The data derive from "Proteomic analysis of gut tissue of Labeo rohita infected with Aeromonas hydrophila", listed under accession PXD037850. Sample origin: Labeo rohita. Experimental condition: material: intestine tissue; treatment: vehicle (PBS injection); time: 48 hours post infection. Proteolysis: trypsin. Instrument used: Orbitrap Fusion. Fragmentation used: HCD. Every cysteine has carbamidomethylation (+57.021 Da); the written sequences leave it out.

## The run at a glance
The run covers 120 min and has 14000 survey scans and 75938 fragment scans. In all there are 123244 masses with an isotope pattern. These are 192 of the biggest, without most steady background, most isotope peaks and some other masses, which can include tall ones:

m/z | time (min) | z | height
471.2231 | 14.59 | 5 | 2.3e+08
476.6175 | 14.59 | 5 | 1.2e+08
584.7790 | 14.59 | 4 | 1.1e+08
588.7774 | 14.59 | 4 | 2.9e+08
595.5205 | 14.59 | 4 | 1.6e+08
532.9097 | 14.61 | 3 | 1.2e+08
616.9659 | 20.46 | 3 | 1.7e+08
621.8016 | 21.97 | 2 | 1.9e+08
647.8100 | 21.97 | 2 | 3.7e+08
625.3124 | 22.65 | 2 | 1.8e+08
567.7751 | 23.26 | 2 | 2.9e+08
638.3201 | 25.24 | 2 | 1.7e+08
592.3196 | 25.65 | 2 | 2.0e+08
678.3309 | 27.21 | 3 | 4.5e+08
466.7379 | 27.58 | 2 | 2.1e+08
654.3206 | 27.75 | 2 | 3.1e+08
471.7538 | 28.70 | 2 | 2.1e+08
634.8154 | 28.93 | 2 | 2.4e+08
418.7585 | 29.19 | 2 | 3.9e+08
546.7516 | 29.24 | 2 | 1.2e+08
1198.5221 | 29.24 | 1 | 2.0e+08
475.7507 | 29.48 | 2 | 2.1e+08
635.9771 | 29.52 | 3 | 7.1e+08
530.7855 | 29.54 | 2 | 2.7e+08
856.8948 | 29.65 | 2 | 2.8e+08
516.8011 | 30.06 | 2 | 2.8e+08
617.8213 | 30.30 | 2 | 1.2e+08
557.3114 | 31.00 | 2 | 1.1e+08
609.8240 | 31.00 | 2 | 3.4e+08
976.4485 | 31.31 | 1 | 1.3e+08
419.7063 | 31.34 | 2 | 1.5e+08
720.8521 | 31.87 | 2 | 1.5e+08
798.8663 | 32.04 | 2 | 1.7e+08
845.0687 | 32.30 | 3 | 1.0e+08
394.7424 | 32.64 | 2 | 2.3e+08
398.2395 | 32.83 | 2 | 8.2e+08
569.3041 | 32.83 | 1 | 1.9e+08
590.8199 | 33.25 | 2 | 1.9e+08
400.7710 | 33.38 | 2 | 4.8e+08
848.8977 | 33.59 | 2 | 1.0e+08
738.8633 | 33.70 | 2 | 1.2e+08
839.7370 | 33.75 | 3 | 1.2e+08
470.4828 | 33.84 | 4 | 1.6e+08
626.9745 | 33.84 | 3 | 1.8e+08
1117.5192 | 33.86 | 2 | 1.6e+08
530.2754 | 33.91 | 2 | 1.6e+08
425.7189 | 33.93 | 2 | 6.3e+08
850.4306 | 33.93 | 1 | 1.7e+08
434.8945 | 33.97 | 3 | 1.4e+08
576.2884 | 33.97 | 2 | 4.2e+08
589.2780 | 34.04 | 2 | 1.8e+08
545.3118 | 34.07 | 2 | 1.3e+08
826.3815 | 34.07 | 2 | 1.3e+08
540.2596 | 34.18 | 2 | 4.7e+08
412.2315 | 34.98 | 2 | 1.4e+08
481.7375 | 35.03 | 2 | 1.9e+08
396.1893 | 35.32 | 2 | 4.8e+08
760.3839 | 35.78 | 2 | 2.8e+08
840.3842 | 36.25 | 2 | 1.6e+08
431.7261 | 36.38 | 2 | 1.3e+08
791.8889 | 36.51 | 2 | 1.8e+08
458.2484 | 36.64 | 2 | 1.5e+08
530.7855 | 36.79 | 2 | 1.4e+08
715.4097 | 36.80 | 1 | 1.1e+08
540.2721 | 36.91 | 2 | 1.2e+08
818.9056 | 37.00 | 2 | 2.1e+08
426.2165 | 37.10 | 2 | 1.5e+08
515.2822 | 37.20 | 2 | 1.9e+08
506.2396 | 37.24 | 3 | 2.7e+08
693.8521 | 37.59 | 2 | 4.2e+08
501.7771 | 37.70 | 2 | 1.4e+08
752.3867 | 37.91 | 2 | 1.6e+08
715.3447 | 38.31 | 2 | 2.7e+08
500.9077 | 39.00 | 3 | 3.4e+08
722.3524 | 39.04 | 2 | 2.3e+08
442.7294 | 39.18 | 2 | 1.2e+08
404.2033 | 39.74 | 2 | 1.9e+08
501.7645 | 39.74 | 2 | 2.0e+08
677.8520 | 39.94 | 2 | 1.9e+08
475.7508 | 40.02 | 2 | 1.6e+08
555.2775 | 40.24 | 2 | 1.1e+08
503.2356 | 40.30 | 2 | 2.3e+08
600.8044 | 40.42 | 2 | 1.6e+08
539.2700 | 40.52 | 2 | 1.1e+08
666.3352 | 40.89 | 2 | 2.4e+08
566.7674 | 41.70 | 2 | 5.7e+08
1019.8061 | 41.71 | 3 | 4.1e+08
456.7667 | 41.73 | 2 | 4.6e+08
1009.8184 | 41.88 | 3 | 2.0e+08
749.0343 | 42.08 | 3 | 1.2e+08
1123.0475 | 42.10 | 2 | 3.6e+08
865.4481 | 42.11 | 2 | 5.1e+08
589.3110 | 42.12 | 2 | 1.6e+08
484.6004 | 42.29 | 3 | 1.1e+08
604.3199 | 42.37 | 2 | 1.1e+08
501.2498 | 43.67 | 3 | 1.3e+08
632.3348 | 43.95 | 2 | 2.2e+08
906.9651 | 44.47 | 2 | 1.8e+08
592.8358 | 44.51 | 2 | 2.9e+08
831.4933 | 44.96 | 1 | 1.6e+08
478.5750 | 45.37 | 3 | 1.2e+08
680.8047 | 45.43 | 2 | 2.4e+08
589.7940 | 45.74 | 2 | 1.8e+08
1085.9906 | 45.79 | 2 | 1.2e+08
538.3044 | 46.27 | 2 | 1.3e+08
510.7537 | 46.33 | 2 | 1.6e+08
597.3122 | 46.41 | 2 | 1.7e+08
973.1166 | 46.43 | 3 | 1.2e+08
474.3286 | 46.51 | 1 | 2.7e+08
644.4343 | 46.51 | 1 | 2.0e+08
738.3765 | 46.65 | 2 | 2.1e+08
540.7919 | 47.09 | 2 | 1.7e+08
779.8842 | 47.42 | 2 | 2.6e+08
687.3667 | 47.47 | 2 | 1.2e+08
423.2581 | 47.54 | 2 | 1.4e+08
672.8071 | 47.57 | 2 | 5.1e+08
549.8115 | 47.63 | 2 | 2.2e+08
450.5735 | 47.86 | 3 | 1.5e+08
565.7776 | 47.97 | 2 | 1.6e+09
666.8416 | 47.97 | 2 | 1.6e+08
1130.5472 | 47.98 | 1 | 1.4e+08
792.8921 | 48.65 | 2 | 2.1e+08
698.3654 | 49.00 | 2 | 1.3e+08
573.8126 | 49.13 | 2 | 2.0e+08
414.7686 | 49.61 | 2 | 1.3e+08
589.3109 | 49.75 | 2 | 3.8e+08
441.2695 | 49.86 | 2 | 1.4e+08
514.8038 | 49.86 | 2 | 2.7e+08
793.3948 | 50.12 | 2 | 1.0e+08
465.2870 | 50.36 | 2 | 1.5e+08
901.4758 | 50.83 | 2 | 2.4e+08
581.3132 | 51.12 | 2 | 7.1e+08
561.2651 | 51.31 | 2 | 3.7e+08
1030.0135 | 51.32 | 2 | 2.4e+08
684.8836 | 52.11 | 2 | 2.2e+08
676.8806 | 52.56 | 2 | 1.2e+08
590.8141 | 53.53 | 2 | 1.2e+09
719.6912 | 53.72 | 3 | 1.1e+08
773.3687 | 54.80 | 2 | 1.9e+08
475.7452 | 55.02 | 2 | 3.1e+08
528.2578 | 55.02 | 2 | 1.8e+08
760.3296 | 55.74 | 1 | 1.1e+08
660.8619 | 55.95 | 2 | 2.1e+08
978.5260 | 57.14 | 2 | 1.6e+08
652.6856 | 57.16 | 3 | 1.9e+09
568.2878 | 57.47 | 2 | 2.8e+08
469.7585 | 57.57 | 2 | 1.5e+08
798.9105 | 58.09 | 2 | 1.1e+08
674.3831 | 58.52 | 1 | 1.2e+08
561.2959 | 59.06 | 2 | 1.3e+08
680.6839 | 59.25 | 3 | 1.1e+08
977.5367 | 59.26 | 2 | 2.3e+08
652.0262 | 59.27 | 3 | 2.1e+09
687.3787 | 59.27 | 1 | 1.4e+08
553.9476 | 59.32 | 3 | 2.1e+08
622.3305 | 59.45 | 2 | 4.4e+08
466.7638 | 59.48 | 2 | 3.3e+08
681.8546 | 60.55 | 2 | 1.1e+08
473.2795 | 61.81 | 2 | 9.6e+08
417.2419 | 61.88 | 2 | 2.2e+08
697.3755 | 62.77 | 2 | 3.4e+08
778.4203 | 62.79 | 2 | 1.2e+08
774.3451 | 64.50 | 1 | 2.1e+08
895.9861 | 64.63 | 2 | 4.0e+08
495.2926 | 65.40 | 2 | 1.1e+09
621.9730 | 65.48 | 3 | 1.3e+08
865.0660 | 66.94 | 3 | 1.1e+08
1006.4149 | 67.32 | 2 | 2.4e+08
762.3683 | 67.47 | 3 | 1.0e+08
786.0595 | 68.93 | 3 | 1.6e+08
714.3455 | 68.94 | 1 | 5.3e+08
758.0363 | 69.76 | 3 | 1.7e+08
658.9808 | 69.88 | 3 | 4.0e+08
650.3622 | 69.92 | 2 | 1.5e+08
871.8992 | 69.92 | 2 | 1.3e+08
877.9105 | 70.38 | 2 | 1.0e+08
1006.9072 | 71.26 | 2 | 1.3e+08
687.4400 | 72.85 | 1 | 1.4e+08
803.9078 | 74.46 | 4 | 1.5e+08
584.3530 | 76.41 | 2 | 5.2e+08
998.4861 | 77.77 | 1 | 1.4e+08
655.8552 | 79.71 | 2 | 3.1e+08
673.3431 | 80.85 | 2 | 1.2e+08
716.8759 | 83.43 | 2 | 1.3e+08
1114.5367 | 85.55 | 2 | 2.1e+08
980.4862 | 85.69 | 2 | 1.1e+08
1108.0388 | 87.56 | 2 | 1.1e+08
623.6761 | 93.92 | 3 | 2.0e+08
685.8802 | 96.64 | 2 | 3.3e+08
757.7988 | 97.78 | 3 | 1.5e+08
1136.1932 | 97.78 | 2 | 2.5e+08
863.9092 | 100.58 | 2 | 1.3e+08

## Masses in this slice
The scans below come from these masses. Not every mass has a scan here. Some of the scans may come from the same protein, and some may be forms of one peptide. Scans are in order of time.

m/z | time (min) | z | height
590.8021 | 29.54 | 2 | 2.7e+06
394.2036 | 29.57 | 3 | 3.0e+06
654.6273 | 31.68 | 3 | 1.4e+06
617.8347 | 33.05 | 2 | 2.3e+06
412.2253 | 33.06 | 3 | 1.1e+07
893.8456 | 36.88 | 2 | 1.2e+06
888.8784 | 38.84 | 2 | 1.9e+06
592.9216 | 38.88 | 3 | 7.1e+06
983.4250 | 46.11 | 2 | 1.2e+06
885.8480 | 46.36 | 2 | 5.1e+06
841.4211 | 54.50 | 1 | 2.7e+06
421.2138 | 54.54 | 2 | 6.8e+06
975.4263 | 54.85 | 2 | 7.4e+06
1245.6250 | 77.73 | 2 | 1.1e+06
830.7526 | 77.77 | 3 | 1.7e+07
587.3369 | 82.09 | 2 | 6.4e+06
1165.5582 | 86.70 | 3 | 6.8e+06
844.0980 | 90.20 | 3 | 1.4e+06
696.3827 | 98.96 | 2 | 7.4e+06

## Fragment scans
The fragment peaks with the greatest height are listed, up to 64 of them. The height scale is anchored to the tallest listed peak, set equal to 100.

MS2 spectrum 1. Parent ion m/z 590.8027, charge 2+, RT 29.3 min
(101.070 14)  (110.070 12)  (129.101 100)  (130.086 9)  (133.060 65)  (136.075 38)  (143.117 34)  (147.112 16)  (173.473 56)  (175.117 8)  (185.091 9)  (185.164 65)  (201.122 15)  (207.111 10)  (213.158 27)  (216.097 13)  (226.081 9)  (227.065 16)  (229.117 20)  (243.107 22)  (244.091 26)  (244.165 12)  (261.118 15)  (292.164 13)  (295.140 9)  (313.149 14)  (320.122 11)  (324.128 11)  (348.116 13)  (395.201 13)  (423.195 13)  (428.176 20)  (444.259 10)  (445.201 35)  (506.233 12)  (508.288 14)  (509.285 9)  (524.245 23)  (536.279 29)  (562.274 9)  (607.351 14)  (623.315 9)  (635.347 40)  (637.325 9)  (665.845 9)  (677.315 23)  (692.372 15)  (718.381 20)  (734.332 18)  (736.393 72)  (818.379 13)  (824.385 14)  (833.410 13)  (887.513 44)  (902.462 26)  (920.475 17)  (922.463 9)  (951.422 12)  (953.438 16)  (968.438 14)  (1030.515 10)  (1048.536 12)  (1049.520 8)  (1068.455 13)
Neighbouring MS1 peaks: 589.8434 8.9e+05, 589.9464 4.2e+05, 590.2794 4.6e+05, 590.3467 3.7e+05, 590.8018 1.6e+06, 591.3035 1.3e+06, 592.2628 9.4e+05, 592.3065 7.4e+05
Assignment: LVEGHVTPSQN [near certain]
What each peak is: 133.060 = y1+, 261.118 = y2+, 445.201 = y4+, 968.438 = y9+, 213.158 = b2+, 536.279 = b5+, 635.347 = b6+, 736.393 = b7+, 920.475 = b9+, 1048.536 = b10+, 243.107 = y2-H2O+, 244.091 = y2-NH3+, 428.176 = y4-NH3+, 718.381 = b7-H2O+, 902.462 = b9-H2O+, 1030.515 = b10-H2O+, 185.164 = a2+, 508.288 = a5+, 607.351 = a6+, 295.140 = int. PSQ-H2O, 313.149 = int. PSQ, 324.128 = int. EGH, 395.201 = int. GHVT, 423.195 = int. VEGH, 101.070 = immonium Q, 110.070 = immonium H

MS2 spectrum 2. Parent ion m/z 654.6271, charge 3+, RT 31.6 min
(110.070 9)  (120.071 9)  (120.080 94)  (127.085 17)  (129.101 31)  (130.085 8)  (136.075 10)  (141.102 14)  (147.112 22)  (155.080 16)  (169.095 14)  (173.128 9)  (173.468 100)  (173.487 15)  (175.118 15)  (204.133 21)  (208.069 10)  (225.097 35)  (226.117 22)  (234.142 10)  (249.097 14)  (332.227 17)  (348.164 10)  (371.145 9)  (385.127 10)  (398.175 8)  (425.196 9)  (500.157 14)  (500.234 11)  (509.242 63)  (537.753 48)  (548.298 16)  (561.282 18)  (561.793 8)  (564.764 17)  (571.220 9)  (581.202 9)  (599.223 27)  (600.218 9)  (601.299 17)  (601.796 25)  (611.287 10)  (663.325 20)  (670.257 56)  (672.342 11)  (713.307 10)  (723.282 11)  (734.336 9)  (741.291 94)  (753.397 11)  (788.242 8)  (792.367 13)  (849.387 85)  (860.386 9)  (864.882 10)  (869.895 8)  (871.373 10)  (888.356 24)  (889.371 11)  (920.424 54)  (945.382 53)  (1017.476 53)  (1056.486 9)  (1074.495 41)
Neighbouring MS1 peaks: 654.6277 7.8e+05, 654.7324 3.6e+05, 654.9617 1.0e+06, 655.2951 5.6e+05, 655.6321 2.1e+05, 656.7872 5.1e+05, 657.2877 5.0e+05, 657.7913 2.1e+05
Assignment: SHCDVAAFGPAGEDSEKGK [near certain]
What each peak is: 147.112 = y1+, 204.133 = y2+, 332.227 = y3+, 548.298 = y5+, 663.325 = y6+, 792.367 = y7+, 849.387 = y8+, 425.196 = y8++, 920.424 = y9+, 1017.476 = y10+, 509.242 = y10++, 1074.495 = y11+, 537.753 = y11++, 611.287 = y12++, 225.097 = b2+, 385.127 = b3+, 500.157 = b4+, 599.223 = b5+, 670.257 = b6+, 741.291 = b7+, 888.356 = b8+, 945.382 = b9+, 129.101 = y1-H2O+, 130.085 = y1-NH3+, 500.234 = y10-H2O++, 1056.486 = y11-H2O+, 860.386 = y17-H2O++, 723.282 = b7-H2O+, 127.085 = int. GP-CO, 141.102 = int. PA-CO, 155.080 = int. GP, 169.095 = int. PA, 226.117 = int. GPA, 110.070 = immonium H, 120.080 = immonium F

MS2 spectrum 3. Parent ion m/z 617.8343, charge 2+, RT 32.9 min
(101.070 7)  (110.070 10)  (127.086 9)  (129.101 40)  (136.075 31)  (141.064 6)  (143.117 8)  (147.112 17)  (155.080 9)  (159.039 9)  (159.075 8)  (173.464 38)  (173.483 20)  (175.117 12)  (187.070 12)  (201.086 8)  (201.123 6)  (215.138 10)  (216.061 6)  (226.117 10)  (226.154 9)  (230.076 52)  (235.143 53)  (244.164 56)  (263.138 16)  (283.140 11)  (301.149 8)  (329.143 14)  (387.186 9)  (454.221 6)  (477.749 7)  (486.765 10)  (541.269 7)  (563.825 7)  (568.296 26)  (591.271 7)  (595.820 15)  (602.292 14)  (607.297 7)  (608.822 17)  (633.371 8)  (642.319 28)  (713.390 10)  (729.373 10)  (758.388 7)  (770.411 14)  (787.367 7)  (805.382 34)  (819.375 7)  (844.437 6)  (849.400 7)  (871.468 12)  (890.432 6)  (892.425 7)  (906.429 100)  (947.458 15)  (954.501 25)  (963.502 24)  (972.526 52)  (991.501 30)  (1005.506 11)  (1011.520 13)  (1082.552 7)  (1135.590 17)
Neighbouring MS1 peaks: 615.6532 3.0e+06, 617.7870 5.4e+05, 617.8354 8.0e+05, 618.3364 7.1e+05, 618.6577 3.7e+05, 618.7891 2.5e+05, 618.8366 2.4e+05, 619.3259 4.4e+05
Assignment: VYTIRPCTPK [near certain]
What each peak is: 147.112 = y1+, 244.164 = y2+, 602.292 = y5+, 758.388 = y6+, 871.468 = y7+, 972.526 = y8+, 486.765 = y8++, 1135.590 = y9+, 568.296 = y9++, 263.138 = b2+, 633.371 = b5+, 991.501 = b8+, 129.101 = y1-H2O+, 226.154 = y2-H2O+, 954.501 = y8-H2O+, 713.390 = b6-NH3+, 235.143 = a2+, 963.502 = a8+, 608.822 = prec-H2O++, 136.075 = immonium Y

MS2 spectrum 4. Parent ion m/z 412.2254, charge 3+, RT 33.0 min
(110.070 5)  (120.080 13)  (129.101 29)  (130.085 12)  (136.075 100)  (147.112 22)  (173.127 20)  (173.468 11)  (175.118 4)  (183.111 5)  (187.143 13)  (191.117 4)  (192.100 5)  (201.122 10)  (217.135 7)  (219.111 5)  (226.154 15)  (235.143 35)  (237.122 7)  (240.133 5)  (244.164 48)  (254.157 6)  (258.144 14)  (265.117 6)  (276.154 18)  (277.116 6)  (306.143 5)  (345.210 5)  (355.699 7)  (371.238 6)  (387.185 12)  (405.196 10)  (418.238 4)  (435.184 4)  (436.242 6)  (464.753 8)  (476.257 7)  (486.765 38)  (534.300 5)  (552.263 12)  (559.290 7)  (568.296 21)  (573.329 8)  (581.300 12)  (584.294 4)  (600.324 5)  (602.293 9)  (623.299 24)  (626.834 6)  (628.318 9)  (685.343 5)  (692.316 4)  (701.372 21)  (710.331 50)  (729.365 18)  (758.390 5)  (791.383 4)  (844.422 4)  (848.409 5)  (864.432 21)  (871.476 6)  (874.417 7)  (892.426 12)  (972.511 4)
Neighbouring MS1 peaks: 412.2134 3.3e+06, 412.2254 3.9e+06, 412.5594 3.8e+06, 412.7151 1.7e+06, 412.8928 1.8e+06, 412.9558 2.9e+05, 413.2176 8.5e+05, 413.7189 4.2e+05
Same neutral mass as scan 3, in a different charge state and at about the same time. Recurring here: that scan's y1+, y2+, y5+, y6+, y7+, y8++ and y9++.
Assignment: VYTIRPCTPK [near certain]
What each peak is: 147.112 = y1+, 244.164 = y2+, 345.210 = y3+, 602.293 = y5+, 758.390 = y6+, 871.476 = y7+, 436.242 = y7++, 486.765 = y8++, 568.296 = y9++, 129.101 = y1-H2O+, 130.085 = y1-NH3+, 226.154 = y2-H2O+, 559.290 = y9-H2O++, 235.143 = a2+, 371.238 = int. TIR, 534.300 = int. YTIR, 136.075 = immonium Y

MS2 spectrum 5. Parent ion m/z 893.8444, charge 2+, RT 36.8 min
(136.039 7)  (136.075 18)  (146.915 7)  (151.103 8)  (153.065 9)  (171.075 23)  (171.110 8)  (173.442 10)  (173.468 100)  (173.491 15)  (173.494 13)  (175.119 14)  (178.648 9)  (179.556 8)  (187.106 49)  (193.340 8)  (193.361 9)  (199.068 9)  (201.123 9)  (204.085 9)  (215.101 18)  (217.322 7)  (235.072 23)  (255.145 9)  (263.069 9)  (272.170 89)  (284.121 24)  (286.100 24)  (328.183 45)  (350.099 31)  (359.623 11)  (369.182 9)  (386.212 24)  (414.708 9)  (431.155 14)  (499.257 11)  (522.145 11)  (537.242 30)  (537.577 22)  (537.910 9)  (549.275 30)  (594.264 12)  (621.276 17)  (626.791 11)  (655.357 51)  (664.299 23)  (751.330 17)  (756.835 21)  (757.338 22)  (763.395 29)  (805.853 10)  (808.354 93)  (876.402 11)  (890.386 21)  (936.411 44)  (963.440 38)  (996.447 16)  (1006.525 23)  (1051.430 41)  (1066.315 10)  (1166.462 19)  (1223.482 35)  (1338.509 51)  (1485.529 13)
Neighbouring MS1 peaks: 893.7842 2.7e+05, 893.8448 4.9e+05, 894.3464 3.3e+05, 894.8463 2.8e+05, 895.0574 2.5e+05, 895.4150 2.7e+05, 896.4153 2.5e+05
Assignment: DVSM[Oxidation]DGDDQGSDYNPR [near certain]
What each peak is: 175.119 = y1+, 272.170 = y2+, 386.212 = y3+, 549.275 = y4+, 664.299 = y5+, 751.330 = y6+, 808.354 = y7+, 936.411 = y8+, 1051.430 = y9+, 1166.462 = y10+, 1223.482 = y11+, 1338.509 = y12+, 1485.529 = y13+, 215.101 = b2+, 255.145 = y2-NH3+, 369.182 = y3-NH3+, 284.121 = b3-H2O+, 431.155 = b4-H2O+, 187.106 = a2+, 235.072 = int. SM[Oxidation], 263.069 = int. M[Oxidation]D, 350.099 = int. SM[Oxidation]D, 136.075 = immonium Y

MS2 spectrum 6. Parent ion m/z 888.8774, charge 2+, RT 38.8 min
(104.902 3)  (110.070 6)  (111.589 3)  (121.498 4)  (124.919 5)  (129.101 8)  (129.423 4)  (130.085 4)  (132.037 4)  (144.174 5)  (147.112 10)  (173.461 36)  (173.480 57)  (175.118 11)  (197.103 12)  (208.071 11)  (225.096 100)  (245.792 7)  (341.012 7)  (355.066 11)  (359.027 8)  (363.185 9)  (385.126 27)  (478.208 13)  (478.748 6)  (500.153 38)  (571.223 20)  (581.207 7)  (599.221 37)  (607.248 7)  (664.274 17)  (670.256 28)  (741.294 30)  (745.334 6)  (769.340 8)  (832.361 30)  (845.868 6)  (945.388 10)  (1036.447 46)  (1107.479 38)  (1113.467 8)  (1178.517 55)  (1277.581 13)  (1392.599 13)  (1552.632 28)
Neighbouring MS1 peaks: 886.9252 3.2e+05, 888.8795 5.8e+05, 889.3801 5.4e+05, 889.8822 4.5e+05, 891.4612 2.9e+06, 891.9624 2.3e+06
Relative to scan 2, this peptide measures about 185.12 Da lighter. Recurring here: scan 2's b2+, b3+, b4+, b5+, b6+, b7+, b9+ and y1+. Moved by the same mass: scan 2's y5+ to 363.185 (y3+ here), y6+ to 478.208 (y4+ here), y7+ to 607.248 (y5+ here), y8+ to 664.274 (y6+ here), y10+ to 832.361 (y8+ here).
Assignment: SHCDVAAFGPAGEDSEK [near certain]
What each peak is: 147.112 = y1+, 363.185 = y3+, 478.208 = y4+, 607.248 = y5+, 664.274 = y6+, 832.361 = y8+, 1036.447 = y10+, 1107.479 = y11+, 1178.517 = y12+, 1277.581 = y13+, 1392.599 = y14+, 1552.632 = y15+, 225.096 = b2+, 385.126 = b3+, 500.153 = b4+, 599.221 = b5+, 670.256 = b6+, 741.294 = b7+, 945.388 = b9+, 1113.467 = b11+, 129.101 = y1-H2O+, 130.085 = y1-NH3+, 581.207 = b5-H2O+, 197.103 = a2+, 571.223 = a5+, 110.070 = immonium H

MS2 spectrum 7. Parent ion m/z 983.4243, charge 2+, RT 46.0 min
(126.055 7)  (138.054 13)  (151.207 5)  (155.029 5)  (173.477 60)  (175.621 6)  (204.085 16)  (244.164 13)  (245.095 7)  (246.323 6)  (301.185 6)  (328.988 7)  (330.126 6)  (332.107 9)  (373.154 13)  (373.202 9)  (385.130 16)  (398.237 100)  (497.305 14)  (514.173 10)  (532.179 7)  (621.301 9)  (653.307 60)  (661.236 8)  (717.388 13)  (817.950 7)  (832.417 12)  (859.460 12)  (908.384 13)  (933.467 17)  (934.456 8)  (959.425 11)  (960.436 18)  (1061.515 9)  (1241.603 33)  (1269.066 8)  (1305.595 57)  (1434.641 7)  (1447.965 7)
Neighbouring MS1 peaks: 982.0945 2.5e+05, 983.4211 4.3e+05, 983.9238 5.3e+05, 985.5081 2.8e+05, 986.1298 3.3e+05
Assignment: EASDEEPM[Oxidation]QTDGYVPGPK [near certain]
What each peak is: 244.164 = y2+, 301.185 = y3+, 398.237 = y4+, 497.305 = y5+, 717.388 = y7+, 832.417 = y8+, 933.467 = y9+, 1061.515 = y10+, 1305.595 = y12+, 653.307 = y12++, 1434.641 = y13+, 532.179 = b5+, 661.236 = b6+, 1241.603 = y12-CH4SO+, 385.130 = b4-H2O+, 514.173 = b5-H2O+, 245.095 = int. PM[Oxidation], 332.107 = int. SDE, 373.154 = int. PM[Oxidation]Q

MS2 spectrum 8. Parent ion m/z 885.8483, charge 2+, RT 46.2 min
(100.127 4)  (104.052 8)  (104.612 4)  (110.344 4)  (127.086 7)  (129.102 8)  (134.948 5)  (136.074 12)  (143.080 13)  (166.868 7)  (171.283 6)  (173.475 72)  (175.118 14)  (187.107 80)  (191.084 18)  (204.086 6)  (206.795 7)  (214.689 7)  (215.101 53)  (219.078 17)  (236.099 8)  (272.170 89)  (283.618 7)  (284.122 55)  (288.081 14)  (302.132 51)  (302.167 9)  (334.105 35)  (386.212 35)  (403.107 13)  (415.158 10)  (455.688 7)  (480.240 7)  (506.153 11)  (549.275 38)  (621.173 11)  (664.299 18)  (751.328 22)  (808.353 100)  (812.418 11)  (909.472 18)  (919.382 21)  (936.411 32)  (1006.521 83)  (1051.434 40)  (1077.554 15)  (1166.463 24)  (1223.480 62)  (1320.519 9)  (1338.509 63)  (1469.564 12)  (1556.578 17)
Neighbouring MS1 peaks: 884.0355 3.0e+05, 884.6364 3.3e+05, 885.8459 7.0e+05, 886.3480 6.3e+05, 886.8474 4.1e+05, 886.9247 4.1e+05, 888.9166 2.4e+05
Against scan 5, the neutral mass is about 15.99 Da lighter. Recurring here: that scan's y5+, y6+, y7+, y8+, y9+, y10+, y11+ and y12+.
Assignment: DVSMDGDDQGSDYNPR [near certain]
What each peak is: 175.118 = y1+, 272.170 = y2+, 386.212 = y3+, 549.275 = y4+, 664.299 = y5+, 751.328 = y6+, 808.353 = y7+, 936.411 = y8+, 1051.434 = y9+, 1166.463 = y10+, 1223.480 = y11+, 1338.509 = y12+, 1556.578 = y14+, 215.101 = b2+, 302.132 = b3+, 919.382 = y8-NH3+, 284.122 = b3-H2O+, 415.158 = b4-H2O+, 187.107 = a2+, 191.084 = int. SM-CO, 219.078 = int. SM, 288.081 = int. DGD, 334.105 = int. SMD, 403.107 = int. DGDD, 104.052 = immonium M, 136.074 = immonium Y

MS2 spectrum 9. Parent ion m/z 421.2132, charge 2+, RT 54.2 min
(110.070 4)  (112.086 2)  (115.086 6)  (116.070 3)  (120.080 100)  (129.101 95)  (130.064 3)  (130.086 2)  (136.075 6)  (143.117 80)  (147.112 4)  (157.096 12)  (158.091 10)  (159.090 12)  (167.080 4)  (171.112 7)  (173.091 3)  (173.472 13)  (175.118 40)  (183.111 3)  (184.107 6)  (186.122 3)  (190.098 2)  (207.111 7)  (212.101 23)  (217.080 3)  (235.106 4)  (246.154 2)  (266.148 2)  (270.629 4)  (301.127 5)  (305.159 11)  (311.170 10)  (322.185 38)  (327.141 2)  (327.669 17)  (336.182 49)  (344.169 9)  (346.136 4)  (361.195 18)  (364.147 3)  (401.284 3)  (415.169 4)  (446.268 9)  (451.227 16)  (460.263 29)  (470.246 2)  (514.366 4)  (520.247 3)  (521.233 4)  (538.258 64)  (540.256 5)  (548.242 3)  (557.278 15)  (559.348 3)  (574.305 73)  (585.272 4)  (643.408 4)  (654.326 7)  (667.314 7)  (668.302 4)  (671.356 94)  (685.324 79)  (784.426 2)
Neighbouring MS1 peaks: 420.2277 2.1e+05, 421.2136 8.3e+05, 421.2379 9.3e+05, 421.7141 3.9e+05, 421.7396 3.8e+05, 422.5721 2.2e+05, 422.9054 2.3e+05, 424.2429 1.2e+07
Assignment: GVFSEFR [near certain]
What each peak is: 175.118 = y1+, 322.185 = y2+, 451.227 = y3+, 538.258 = y4+, 685.324 = y5+, 157.096 = b2+, 158.091 = y1-NH3+, 305.159 = y2-NH3+, 520.247 = y4-H2O+, 521.233 = y4-NH3+, 668.302 = y5-NH3+, 129.101 = a2+, 207.111 = int. FS-CO, 217.080 = int. SE, 235.106 = int. FS, 346.136 = int. FSE-H2O, 364.147 = int. FSE, 112.086 = immonium R-NH3, 120.080 = immonium F

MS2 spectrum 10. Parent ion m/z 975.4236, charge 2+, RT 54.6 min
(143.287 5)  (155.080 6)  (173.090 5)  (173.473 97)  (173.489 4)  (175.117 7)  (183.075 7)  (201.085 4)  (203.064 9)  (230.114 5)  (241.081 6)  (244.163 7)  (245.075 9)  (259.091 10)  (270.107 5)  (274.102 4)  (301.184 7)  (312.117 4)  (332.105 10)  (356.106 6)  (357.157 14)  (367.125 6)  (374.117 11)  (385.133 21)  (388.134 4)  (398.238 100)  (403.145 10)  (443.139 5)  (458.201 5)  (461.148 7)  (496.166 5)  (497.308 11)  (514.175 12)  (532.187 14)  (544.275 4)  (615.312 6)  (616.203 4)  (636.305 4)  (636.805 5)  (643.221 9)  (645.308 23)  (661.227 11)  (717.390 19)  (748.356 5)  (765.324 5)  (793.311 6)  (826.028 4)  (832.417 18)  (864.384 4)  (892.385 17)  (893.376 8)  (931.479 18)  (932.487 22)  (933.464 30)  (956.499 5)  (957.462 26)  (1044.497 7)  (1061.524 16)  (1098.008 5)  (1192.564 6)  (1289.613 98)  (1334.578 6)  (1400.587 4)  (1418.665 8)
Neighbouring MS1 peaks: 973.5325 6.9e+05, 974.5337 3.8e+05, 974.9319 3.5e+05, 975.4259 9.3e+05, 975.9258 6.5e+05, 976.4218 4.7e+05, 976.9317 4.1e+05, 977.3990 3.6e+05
Compared with scan 7, this peptide measures about 16.00 Da lighter. The peaks in common include that scan's y2+, y3+, y4+, y5+, y7+, y8+, y9+ and y10+. Moved by the same mass, divided by the ion's charge: that scan's y12+ to 1289.613, y12++ to 645.308, y13+ to 1418.665.
Assignment: EASDEEPMQTDGYVPGPK [near certain]
What each peak is: 244.163 = y2+, 301.184 = y3+, 398.238 = y4+, 497.308 = y5+, 717.390 = y7+, 832.417 = y8+, 933.464 = y9+, 1061.524 = y10+, 1192.564 = y11+, 1289.613 = y12+, 645.308 = y12++, 1418.665 = y13+, 201.085 = b2+, 403.145 = b4+, 532.187 = b5+, 661.227 = b6+, 1044.497 = y10-NH3+, 636.305 = y12-H2O++, 636.805 = y12-NH3++, 183.075 = b2-H2O+, 270.107 = b3-H2O+, 385.133 = b4-H2O+, 514.175 = b5-H2O+, 643.221 = b6-H2O+, 173.090 = a2+, 155.080 = int. PG, 203.064 = int. SD, 230.114 = int. QT, 241.081 = int. EE-H2O, 245.075 = int. DE, 259.091 = int. EE, 274.102 = int. ASD, 332.105 = int. SDE, 356.106 = int. DEE-H2O, 357.157 = int. PMQ, 374.117 = int. DEE, 461.148 = int. SDEE

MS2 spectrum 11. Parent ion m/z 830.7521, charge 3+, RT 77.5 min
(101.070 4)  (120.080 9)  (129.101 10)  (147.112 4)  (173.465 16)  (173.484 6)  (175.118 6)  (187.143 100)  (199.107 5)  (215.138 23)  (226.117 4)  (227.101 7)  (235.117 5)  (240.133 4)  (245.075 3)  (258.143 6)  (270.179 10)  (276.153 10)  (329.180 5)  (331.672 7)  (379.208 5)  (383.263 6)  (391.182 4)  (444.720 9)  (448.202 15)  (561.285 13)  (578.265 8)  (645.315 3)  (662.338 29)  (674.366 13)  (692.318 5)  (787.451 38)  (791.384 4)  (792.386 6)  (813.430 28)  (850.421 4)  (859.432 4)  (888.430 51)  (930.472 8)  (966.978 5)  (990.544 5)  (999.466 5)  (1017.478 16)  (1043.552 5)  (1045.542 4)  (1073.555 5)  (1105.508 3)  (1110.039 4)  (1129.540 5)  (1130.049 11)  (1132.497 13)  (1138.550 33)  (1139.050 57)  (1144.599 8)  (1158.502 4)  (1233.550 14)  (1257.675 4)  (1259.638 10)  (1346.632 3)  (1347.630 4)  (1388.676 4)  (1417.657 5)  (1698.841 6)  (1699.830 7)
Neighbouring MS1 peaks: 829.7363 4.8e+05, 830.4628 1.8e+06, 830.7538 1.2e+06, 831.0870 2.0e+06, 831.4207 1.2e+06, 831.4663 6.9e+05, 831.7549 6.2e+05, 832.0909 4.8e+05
Assignment: TLGGQTPHPALALTDEPEPWGFR [near certain]
What each peak is: 175.118 = y1+, 379.208 = y3+, 662.338 = y5+, 331.672 = y5++, 791.384 = y6+, 888.430 = y7+, 444.720 = y7++, 1017.478 = y8+, 1132.497 = y9+, 1233.550 = y10+, 1346.632 = y11+, 1417.657 = y12+, 1698.841 = y15+, 966.978 = y17++, 1110.039 = y20++, 1138.550 = y21++, 215.138 = b2+, 329.180 = b4+, 792.386 = b8+, 1073.555 = b11+, 1144.599 = b12+, 1257.675 = b13+, 850.421 = b17++, 645.315 = y5-NH3+, 999.466 = y8-H2O+, 1129.540 = y21-H2O++, 1130.049 = y21-NH3++, 187.143 = a2+, 199.107 = int. TP, 227.101 = int. EP, 235.117 = int. PH, 245.075 = int. DE, 101.070 = immonium Q, 120.080 = immonium F, 1139.050 = y21++ iso1, 1347.630 = y11+ iso1, 1699.830 = y15+ iso1

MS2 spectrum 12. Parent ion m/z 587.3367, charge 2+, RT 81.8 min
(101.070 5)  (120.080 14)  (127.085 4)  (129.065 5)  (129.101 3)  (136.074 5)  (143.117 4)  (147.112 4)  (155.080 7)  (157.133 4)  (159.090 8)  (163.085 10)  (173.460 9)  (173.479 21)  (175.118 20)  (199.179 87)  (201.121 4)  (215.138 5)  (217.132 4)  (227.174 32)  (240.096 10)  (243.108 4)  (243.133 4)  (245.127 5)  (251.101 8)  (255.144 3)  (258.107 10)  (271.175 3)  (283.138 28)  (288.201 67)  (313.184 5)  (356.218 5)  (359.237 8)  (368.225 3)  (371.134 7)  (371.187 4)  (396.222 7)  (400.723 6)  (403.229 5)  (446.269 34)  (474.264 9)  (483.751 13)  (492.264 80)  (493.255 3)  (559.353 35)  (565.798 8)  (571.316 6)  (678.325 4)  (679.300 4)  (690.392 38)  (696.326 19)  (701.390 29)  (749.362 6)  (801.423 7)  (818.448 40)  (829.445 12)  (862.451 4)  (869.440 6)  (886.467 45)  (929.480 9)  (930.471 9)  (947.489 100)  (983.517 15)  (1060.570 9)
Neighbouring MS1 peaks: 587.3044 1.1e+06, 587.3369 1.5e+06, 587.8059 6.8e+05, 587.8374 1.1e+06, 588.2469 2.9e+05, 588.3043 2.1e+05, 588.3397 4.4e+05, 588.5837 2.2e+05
Assignment: LIEQMLSALR [near certain]
What each peak is: 175.118 = y1+, 288.201 = y2+, 359.237 = y3+, 446.269 = y4+, 559.353 = y5+, 690.392 = y6+, 818.448 = y7+, 947.489 = y8+, 1060.570 = y9+, 227.174 = b2+, 356.218 = b3+, 886.467 = b8+, 271.175 = y2-NH3+, 801.423 = y7-NH3+, 400.723 = y7-H2O++, 929.480 = y8-H2O+, 930.471 = y8-NH3+, 869.440 = b8-NH3+, 199.179 = a2+, 201.121 = int. LS, 215.138 = int. IE-CO, 240.096 = int. EQ-H2O, 243.133 = int. IE, 258.107 = int. EQ, 371.187 = int. IEQ, 101.070 = immonium Q

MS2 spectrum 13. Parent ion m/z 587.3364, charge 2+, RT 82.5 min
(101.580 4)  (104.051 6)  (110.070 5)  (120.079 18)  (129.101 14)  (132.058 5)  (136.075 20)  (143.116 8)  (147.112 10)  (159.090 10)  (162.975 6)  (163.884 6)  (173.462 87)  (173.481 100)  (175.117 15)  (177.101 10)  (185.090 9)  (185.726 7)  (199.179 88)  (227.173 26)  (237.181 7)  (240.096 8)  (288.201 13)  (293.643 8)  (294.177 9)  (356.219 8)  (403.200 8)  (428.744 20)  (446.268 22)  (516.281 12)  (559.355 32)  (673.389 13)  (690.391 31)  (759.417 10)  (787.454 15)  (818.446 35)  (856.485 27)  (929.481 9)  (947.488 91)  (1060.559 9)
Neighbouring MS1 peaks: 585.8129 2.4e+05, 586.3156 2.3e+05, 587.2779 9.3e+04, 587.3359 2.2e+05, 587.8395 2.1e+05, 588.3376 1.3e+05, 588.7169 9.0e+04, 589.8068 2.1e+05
The same precursor as scan 12. The peaks in common include that scan's b3+, y1+, y2+, y4+, y5+, y6+, y7+ and y8+.
Assignment: LIEQMLSALR [near certain]
What each peak is: 175.117 = y1+, 288.201 = y2+, 446.268 = y4+, 559.355 = y5+, 690.391 = y6+, 818.446 = y7+, 947.488 = y8+, 227.173 = b2+, 356.219 = b3+, 929.481 = y8-H2O+, 199.179 = a2+, 403.200 = int. MLSA, 104.051 = immonium M

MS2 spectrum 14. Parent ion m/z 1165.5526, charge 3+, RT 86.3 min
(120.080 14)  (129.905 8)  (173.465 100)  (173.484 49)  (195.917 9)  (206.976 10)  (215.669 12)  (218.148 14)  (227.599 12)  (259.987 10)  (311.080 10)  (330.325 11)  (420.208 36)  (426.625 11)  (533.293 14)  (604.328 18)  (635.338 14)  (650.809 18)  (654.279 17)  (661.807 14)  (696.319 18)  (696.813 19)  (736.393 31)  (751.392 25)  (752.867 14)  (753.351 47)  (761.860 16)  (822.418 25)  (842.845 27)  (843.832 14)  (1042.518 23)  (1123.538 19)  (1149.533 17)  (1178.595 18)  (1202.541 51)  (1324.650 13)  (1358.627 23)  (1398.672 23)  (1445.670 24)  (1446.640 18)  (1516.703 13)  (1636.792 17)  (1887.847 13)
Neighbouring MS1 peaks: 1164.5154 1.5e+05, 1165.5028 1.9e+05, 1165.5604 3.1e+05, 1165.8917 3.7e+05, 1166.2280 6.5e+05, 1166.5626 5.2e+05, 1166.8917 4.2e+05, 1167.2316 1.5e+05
Assignment: LVEGHVTPSQNCSLILDDASGVCGYAFALSDAK [very likely]
What each peak is: 218.148 = y2+, 420.208 = y4+, 533.293 = y5+, 604.328 = y6+, 751.392 = y7+, 822.418 = y8+, 1042.518 = y10+, 1202.541 = y11+, 1358.627 = y13+, 1445.670 = y14+, 1516.703 = y15+, 635.338 = b6+, 736.393 = b7+, 661.807 = b12++, 761.860 = b14++, 696.319 = b13-H2O++, 696.813 = b13-NH3++, 752.867 = b14-H2O++, 753.351 = b14-NH3++, 120.080 = immonium F

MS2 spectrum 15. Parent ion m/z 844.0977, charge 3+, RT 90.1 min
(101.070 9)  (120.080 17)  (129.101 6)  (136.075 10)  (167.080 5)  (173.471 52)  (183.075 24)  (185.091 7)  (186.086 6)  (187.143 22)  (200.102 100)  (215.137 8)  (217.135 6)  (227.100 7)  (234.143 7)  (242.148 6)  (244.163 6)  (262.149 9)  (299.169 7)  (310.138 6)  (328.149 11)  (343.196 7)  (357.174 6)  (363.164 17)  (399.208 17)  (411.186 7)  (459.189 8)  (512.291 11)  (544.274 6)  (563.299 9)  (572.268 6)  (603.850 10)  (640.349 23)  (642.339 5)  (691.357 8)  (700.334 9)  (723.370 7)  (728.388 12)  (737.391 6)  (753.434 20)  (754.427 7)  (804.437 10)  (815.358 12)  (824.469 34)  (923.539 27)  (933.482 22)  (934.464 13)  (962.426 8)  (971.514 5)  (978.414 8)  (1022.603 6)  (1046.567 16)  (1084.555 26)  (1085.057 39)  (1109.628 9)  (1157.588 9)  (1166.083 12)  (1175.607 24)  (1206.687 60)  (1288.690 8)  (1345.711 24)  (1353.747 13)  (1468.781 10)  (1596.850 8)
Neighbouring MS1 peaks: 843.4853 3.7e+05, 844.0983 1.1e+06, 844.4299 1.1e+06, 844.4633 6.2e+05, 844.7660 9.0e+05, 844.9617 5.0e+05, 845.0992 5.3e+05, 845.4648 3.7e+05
Assignment: AQYPETMLQDFPSVVAIQIHSR [near certain]
What each peak is: 262.149 = y2+, 399.208 = y3+, 512.291 = y4+, 640.349 = y5+, 753.434 = y6+, 824.469 = y7+, 923.539 = y8+, 1022.603 = y9+, 1109.628 = y10+, 1206.687 = y11+, 603.850 = y11++, 1353.747 = y12+, 1468.781 = y13+, 1596.850 = y14+, 971.514 = y17++, 1084.555 = y19++, 723.370 = y19+++, 1166.083 = y20++, 200.102 = b2+, 363.164 = b3+, 183.075 = b2-NH3+, 167.080 = int. PS-H2O, 185.091 = int. PS, 227.100 = int. PE, 242.148 = int. LQ, 310.138 = int. PET-H2O, 328.149 = int. PET, 357.174 = int. LQD, 459.189 = int. PETM, 572.268 = int. PETML, 700.334 = int. PETMLQ, 101.070 = immonium Q, 120.080 = immonium F, 136.075 = immonium Y, 1085.057 = y19++ iso1

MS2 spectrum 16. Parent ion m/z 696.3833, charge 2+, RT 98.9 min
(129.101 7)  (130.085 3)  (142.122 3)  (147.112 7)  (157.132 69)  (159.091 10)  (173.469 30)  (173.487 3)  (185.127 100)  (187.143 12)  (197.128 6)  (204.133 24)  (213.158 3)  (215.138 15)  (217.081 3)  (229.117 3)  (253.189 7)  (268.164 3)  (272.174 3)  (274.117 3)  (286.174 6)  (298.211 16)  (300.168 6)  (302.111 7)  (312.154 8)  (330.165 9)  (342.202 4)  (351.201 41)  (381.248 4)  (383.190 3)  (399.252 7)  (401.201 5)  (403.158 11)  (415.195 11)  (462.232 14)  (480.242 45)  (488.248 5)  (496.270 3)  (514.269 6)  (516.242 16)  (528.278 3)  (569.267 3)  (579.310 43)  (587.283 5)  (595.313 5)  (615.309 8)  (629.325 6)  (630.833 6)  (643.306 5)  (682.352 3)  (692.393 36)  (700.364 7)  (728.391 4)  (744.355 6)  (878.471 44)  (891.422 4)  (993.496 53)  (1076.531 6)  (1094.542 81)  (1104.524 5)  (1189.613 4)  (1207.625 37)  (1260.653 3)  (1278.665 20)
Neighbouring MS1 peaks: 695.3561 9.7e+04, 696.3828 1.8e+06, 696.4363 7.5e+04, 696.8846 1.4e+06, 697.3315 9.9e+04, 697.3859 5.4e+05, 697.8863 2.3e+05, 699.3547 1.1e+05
Assignment: LALTDWLVEFGK [near certain]
What each peak is: 147.112 = y1+, 204.133 = y2+, 351.201 = y3+, 480.242 = y4+, 579.310 = y5+, 692.393 = y6+, 878.471 = y7+, 993.496 = y8+, 1094.542 = y9+, 1207.625 = y10+, 1278.665 = y11+, 185.127 = b2+, 298.211 = b3+, 700.364 = b6+, 129.101 = y1-H2O+, 130.085 = y1-NH3+, 462.232 = y4-H2O+, 488.248 = y8-H2O++, 1076.531 = y9-H2O+, 1189.613 = y10-H2O+, 595.313 = y10-H2O++, 1260.653 = y11-H2O+, 630.833 = y11-H2O++, 381.248 = b4-H2O+, 496.270 = b5-H2O+, 682.352 = b6-H2O+, 157.132 = a2+, 187.143 = int. LT-CO, 197.128 = int. LT-H2O, 213.158 = int. LV, 215.138 = int. LT, 217.081 = int. TD, 229.117 = int. VE, 268.164 = int. ALT-H2O, 272.174 = int. WL-CO, 274.117 = int. DW-CO, 286.174 = int. ALT, 300.168 = int. WL, 302.111 = int. DW, 312.154 = int. LTD-H2O, 330.165 = int. LTD, 342.202 = int. LVE, 401.201 = int. ALTD, 403.158 = int. TDW, 415.195 = int. DWL, 516.242 = int. LTDW, 528.278 = int. WLVE, 159.091 = immonium W

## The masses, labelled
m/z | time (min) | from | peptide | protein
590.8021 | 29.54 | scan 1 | LVEGHVTPSQN | protein O-GlcNAcase (A0A498MT67)
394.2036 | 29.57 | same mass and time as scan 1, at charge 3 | LVEGHVTPSQN | protein O-GlcNAcase (A0A498MT67)
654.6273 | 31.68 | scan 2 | SHCDVAAFGPAGEDSEKGK | protein O-GlcNAcase (A0A498MT67)
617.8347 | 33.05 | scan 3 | VYTIRPCTPK | protein O-GlcNAcase (A0A498MT67)
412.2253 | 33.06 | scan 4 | VYTIRPCTPK | protein O-GlcNAcase (A0A498MT67)
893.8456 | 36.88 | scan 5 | DVSM[Oxidation]DGDDQGSDYNPR | protein O-GlcNAcase (A0A498MT67)
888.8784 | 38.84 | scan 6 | SHCDVAAFGPAGEDSEK | protein O-GlcNAcase (A0A498MT67)
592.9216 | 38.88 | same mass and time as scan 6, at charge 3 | SHCDVAAFGPAGEDSEK | protein O-GlcNAcase (A0A498MT67)
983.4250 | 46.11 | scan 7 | EASDEEPM[Oxidation]QTDGYVPGPK | protein O-GlcNAcase (A0A498MT67)
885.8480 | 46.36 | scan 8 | DVSMDGDDQGSDYNPR | protein O-GlcNAcase (A0A498MT67)
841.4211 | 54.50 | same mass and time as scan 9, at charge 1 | GVFSEFR | protein O-GlcNAcase (A0A498MT67)
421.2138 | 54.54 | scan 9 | GVFSEFR | protein O-GlcNAcase (A0A498MT67)
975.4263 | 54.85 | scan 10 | EASDEEPMQTDGYVPGPK | protein O-GlcNAcase (A0A498MT67)
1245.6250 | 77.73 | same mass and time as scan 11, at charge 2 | TLGGQTPHPALALTDEPEPWGFR | protein O-GlcNAcase (A0A498MT67)
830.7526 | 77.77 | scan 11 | TLGGQTPHPALALTDEPEPWGFR | protein O-GlcNAcase (A0A498MT67)
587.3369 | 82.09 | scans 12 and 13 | LIEQMLSALR | protein O-GlcNAcase (A0A498MT67)
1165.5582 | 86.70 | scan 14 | LVEGHVTPSQNCSLILDDASGVCGYAFALSDAK | protein O-GlcNAcase (A0A498MT67)
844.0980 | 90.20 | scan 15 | AQYPETMLQDFPSVVAIQIHSR | protein O-GlcNAcase (A0A498MT67)
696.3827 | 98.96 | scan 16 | LALTDWLVEFGK | protein O-GlcNAcase (A0A498MT67)

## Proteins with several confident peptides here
- Scans 1, 2, 3, 4, 5, 6, 7, 8, 9, 10, 11, 12, 13, 14, 15 and 16: 12 peptides of protein O-GlcNAcase (ROHU_036697, A0A498MT67). These scans cover residues 1295-1310, 1315-1326, 1341-1358, 1402-1420, 1475-1497, 1525-1534, 1561-1593, 1599-1620, 1630-1639 and 1645-1651 of its 1686 residues.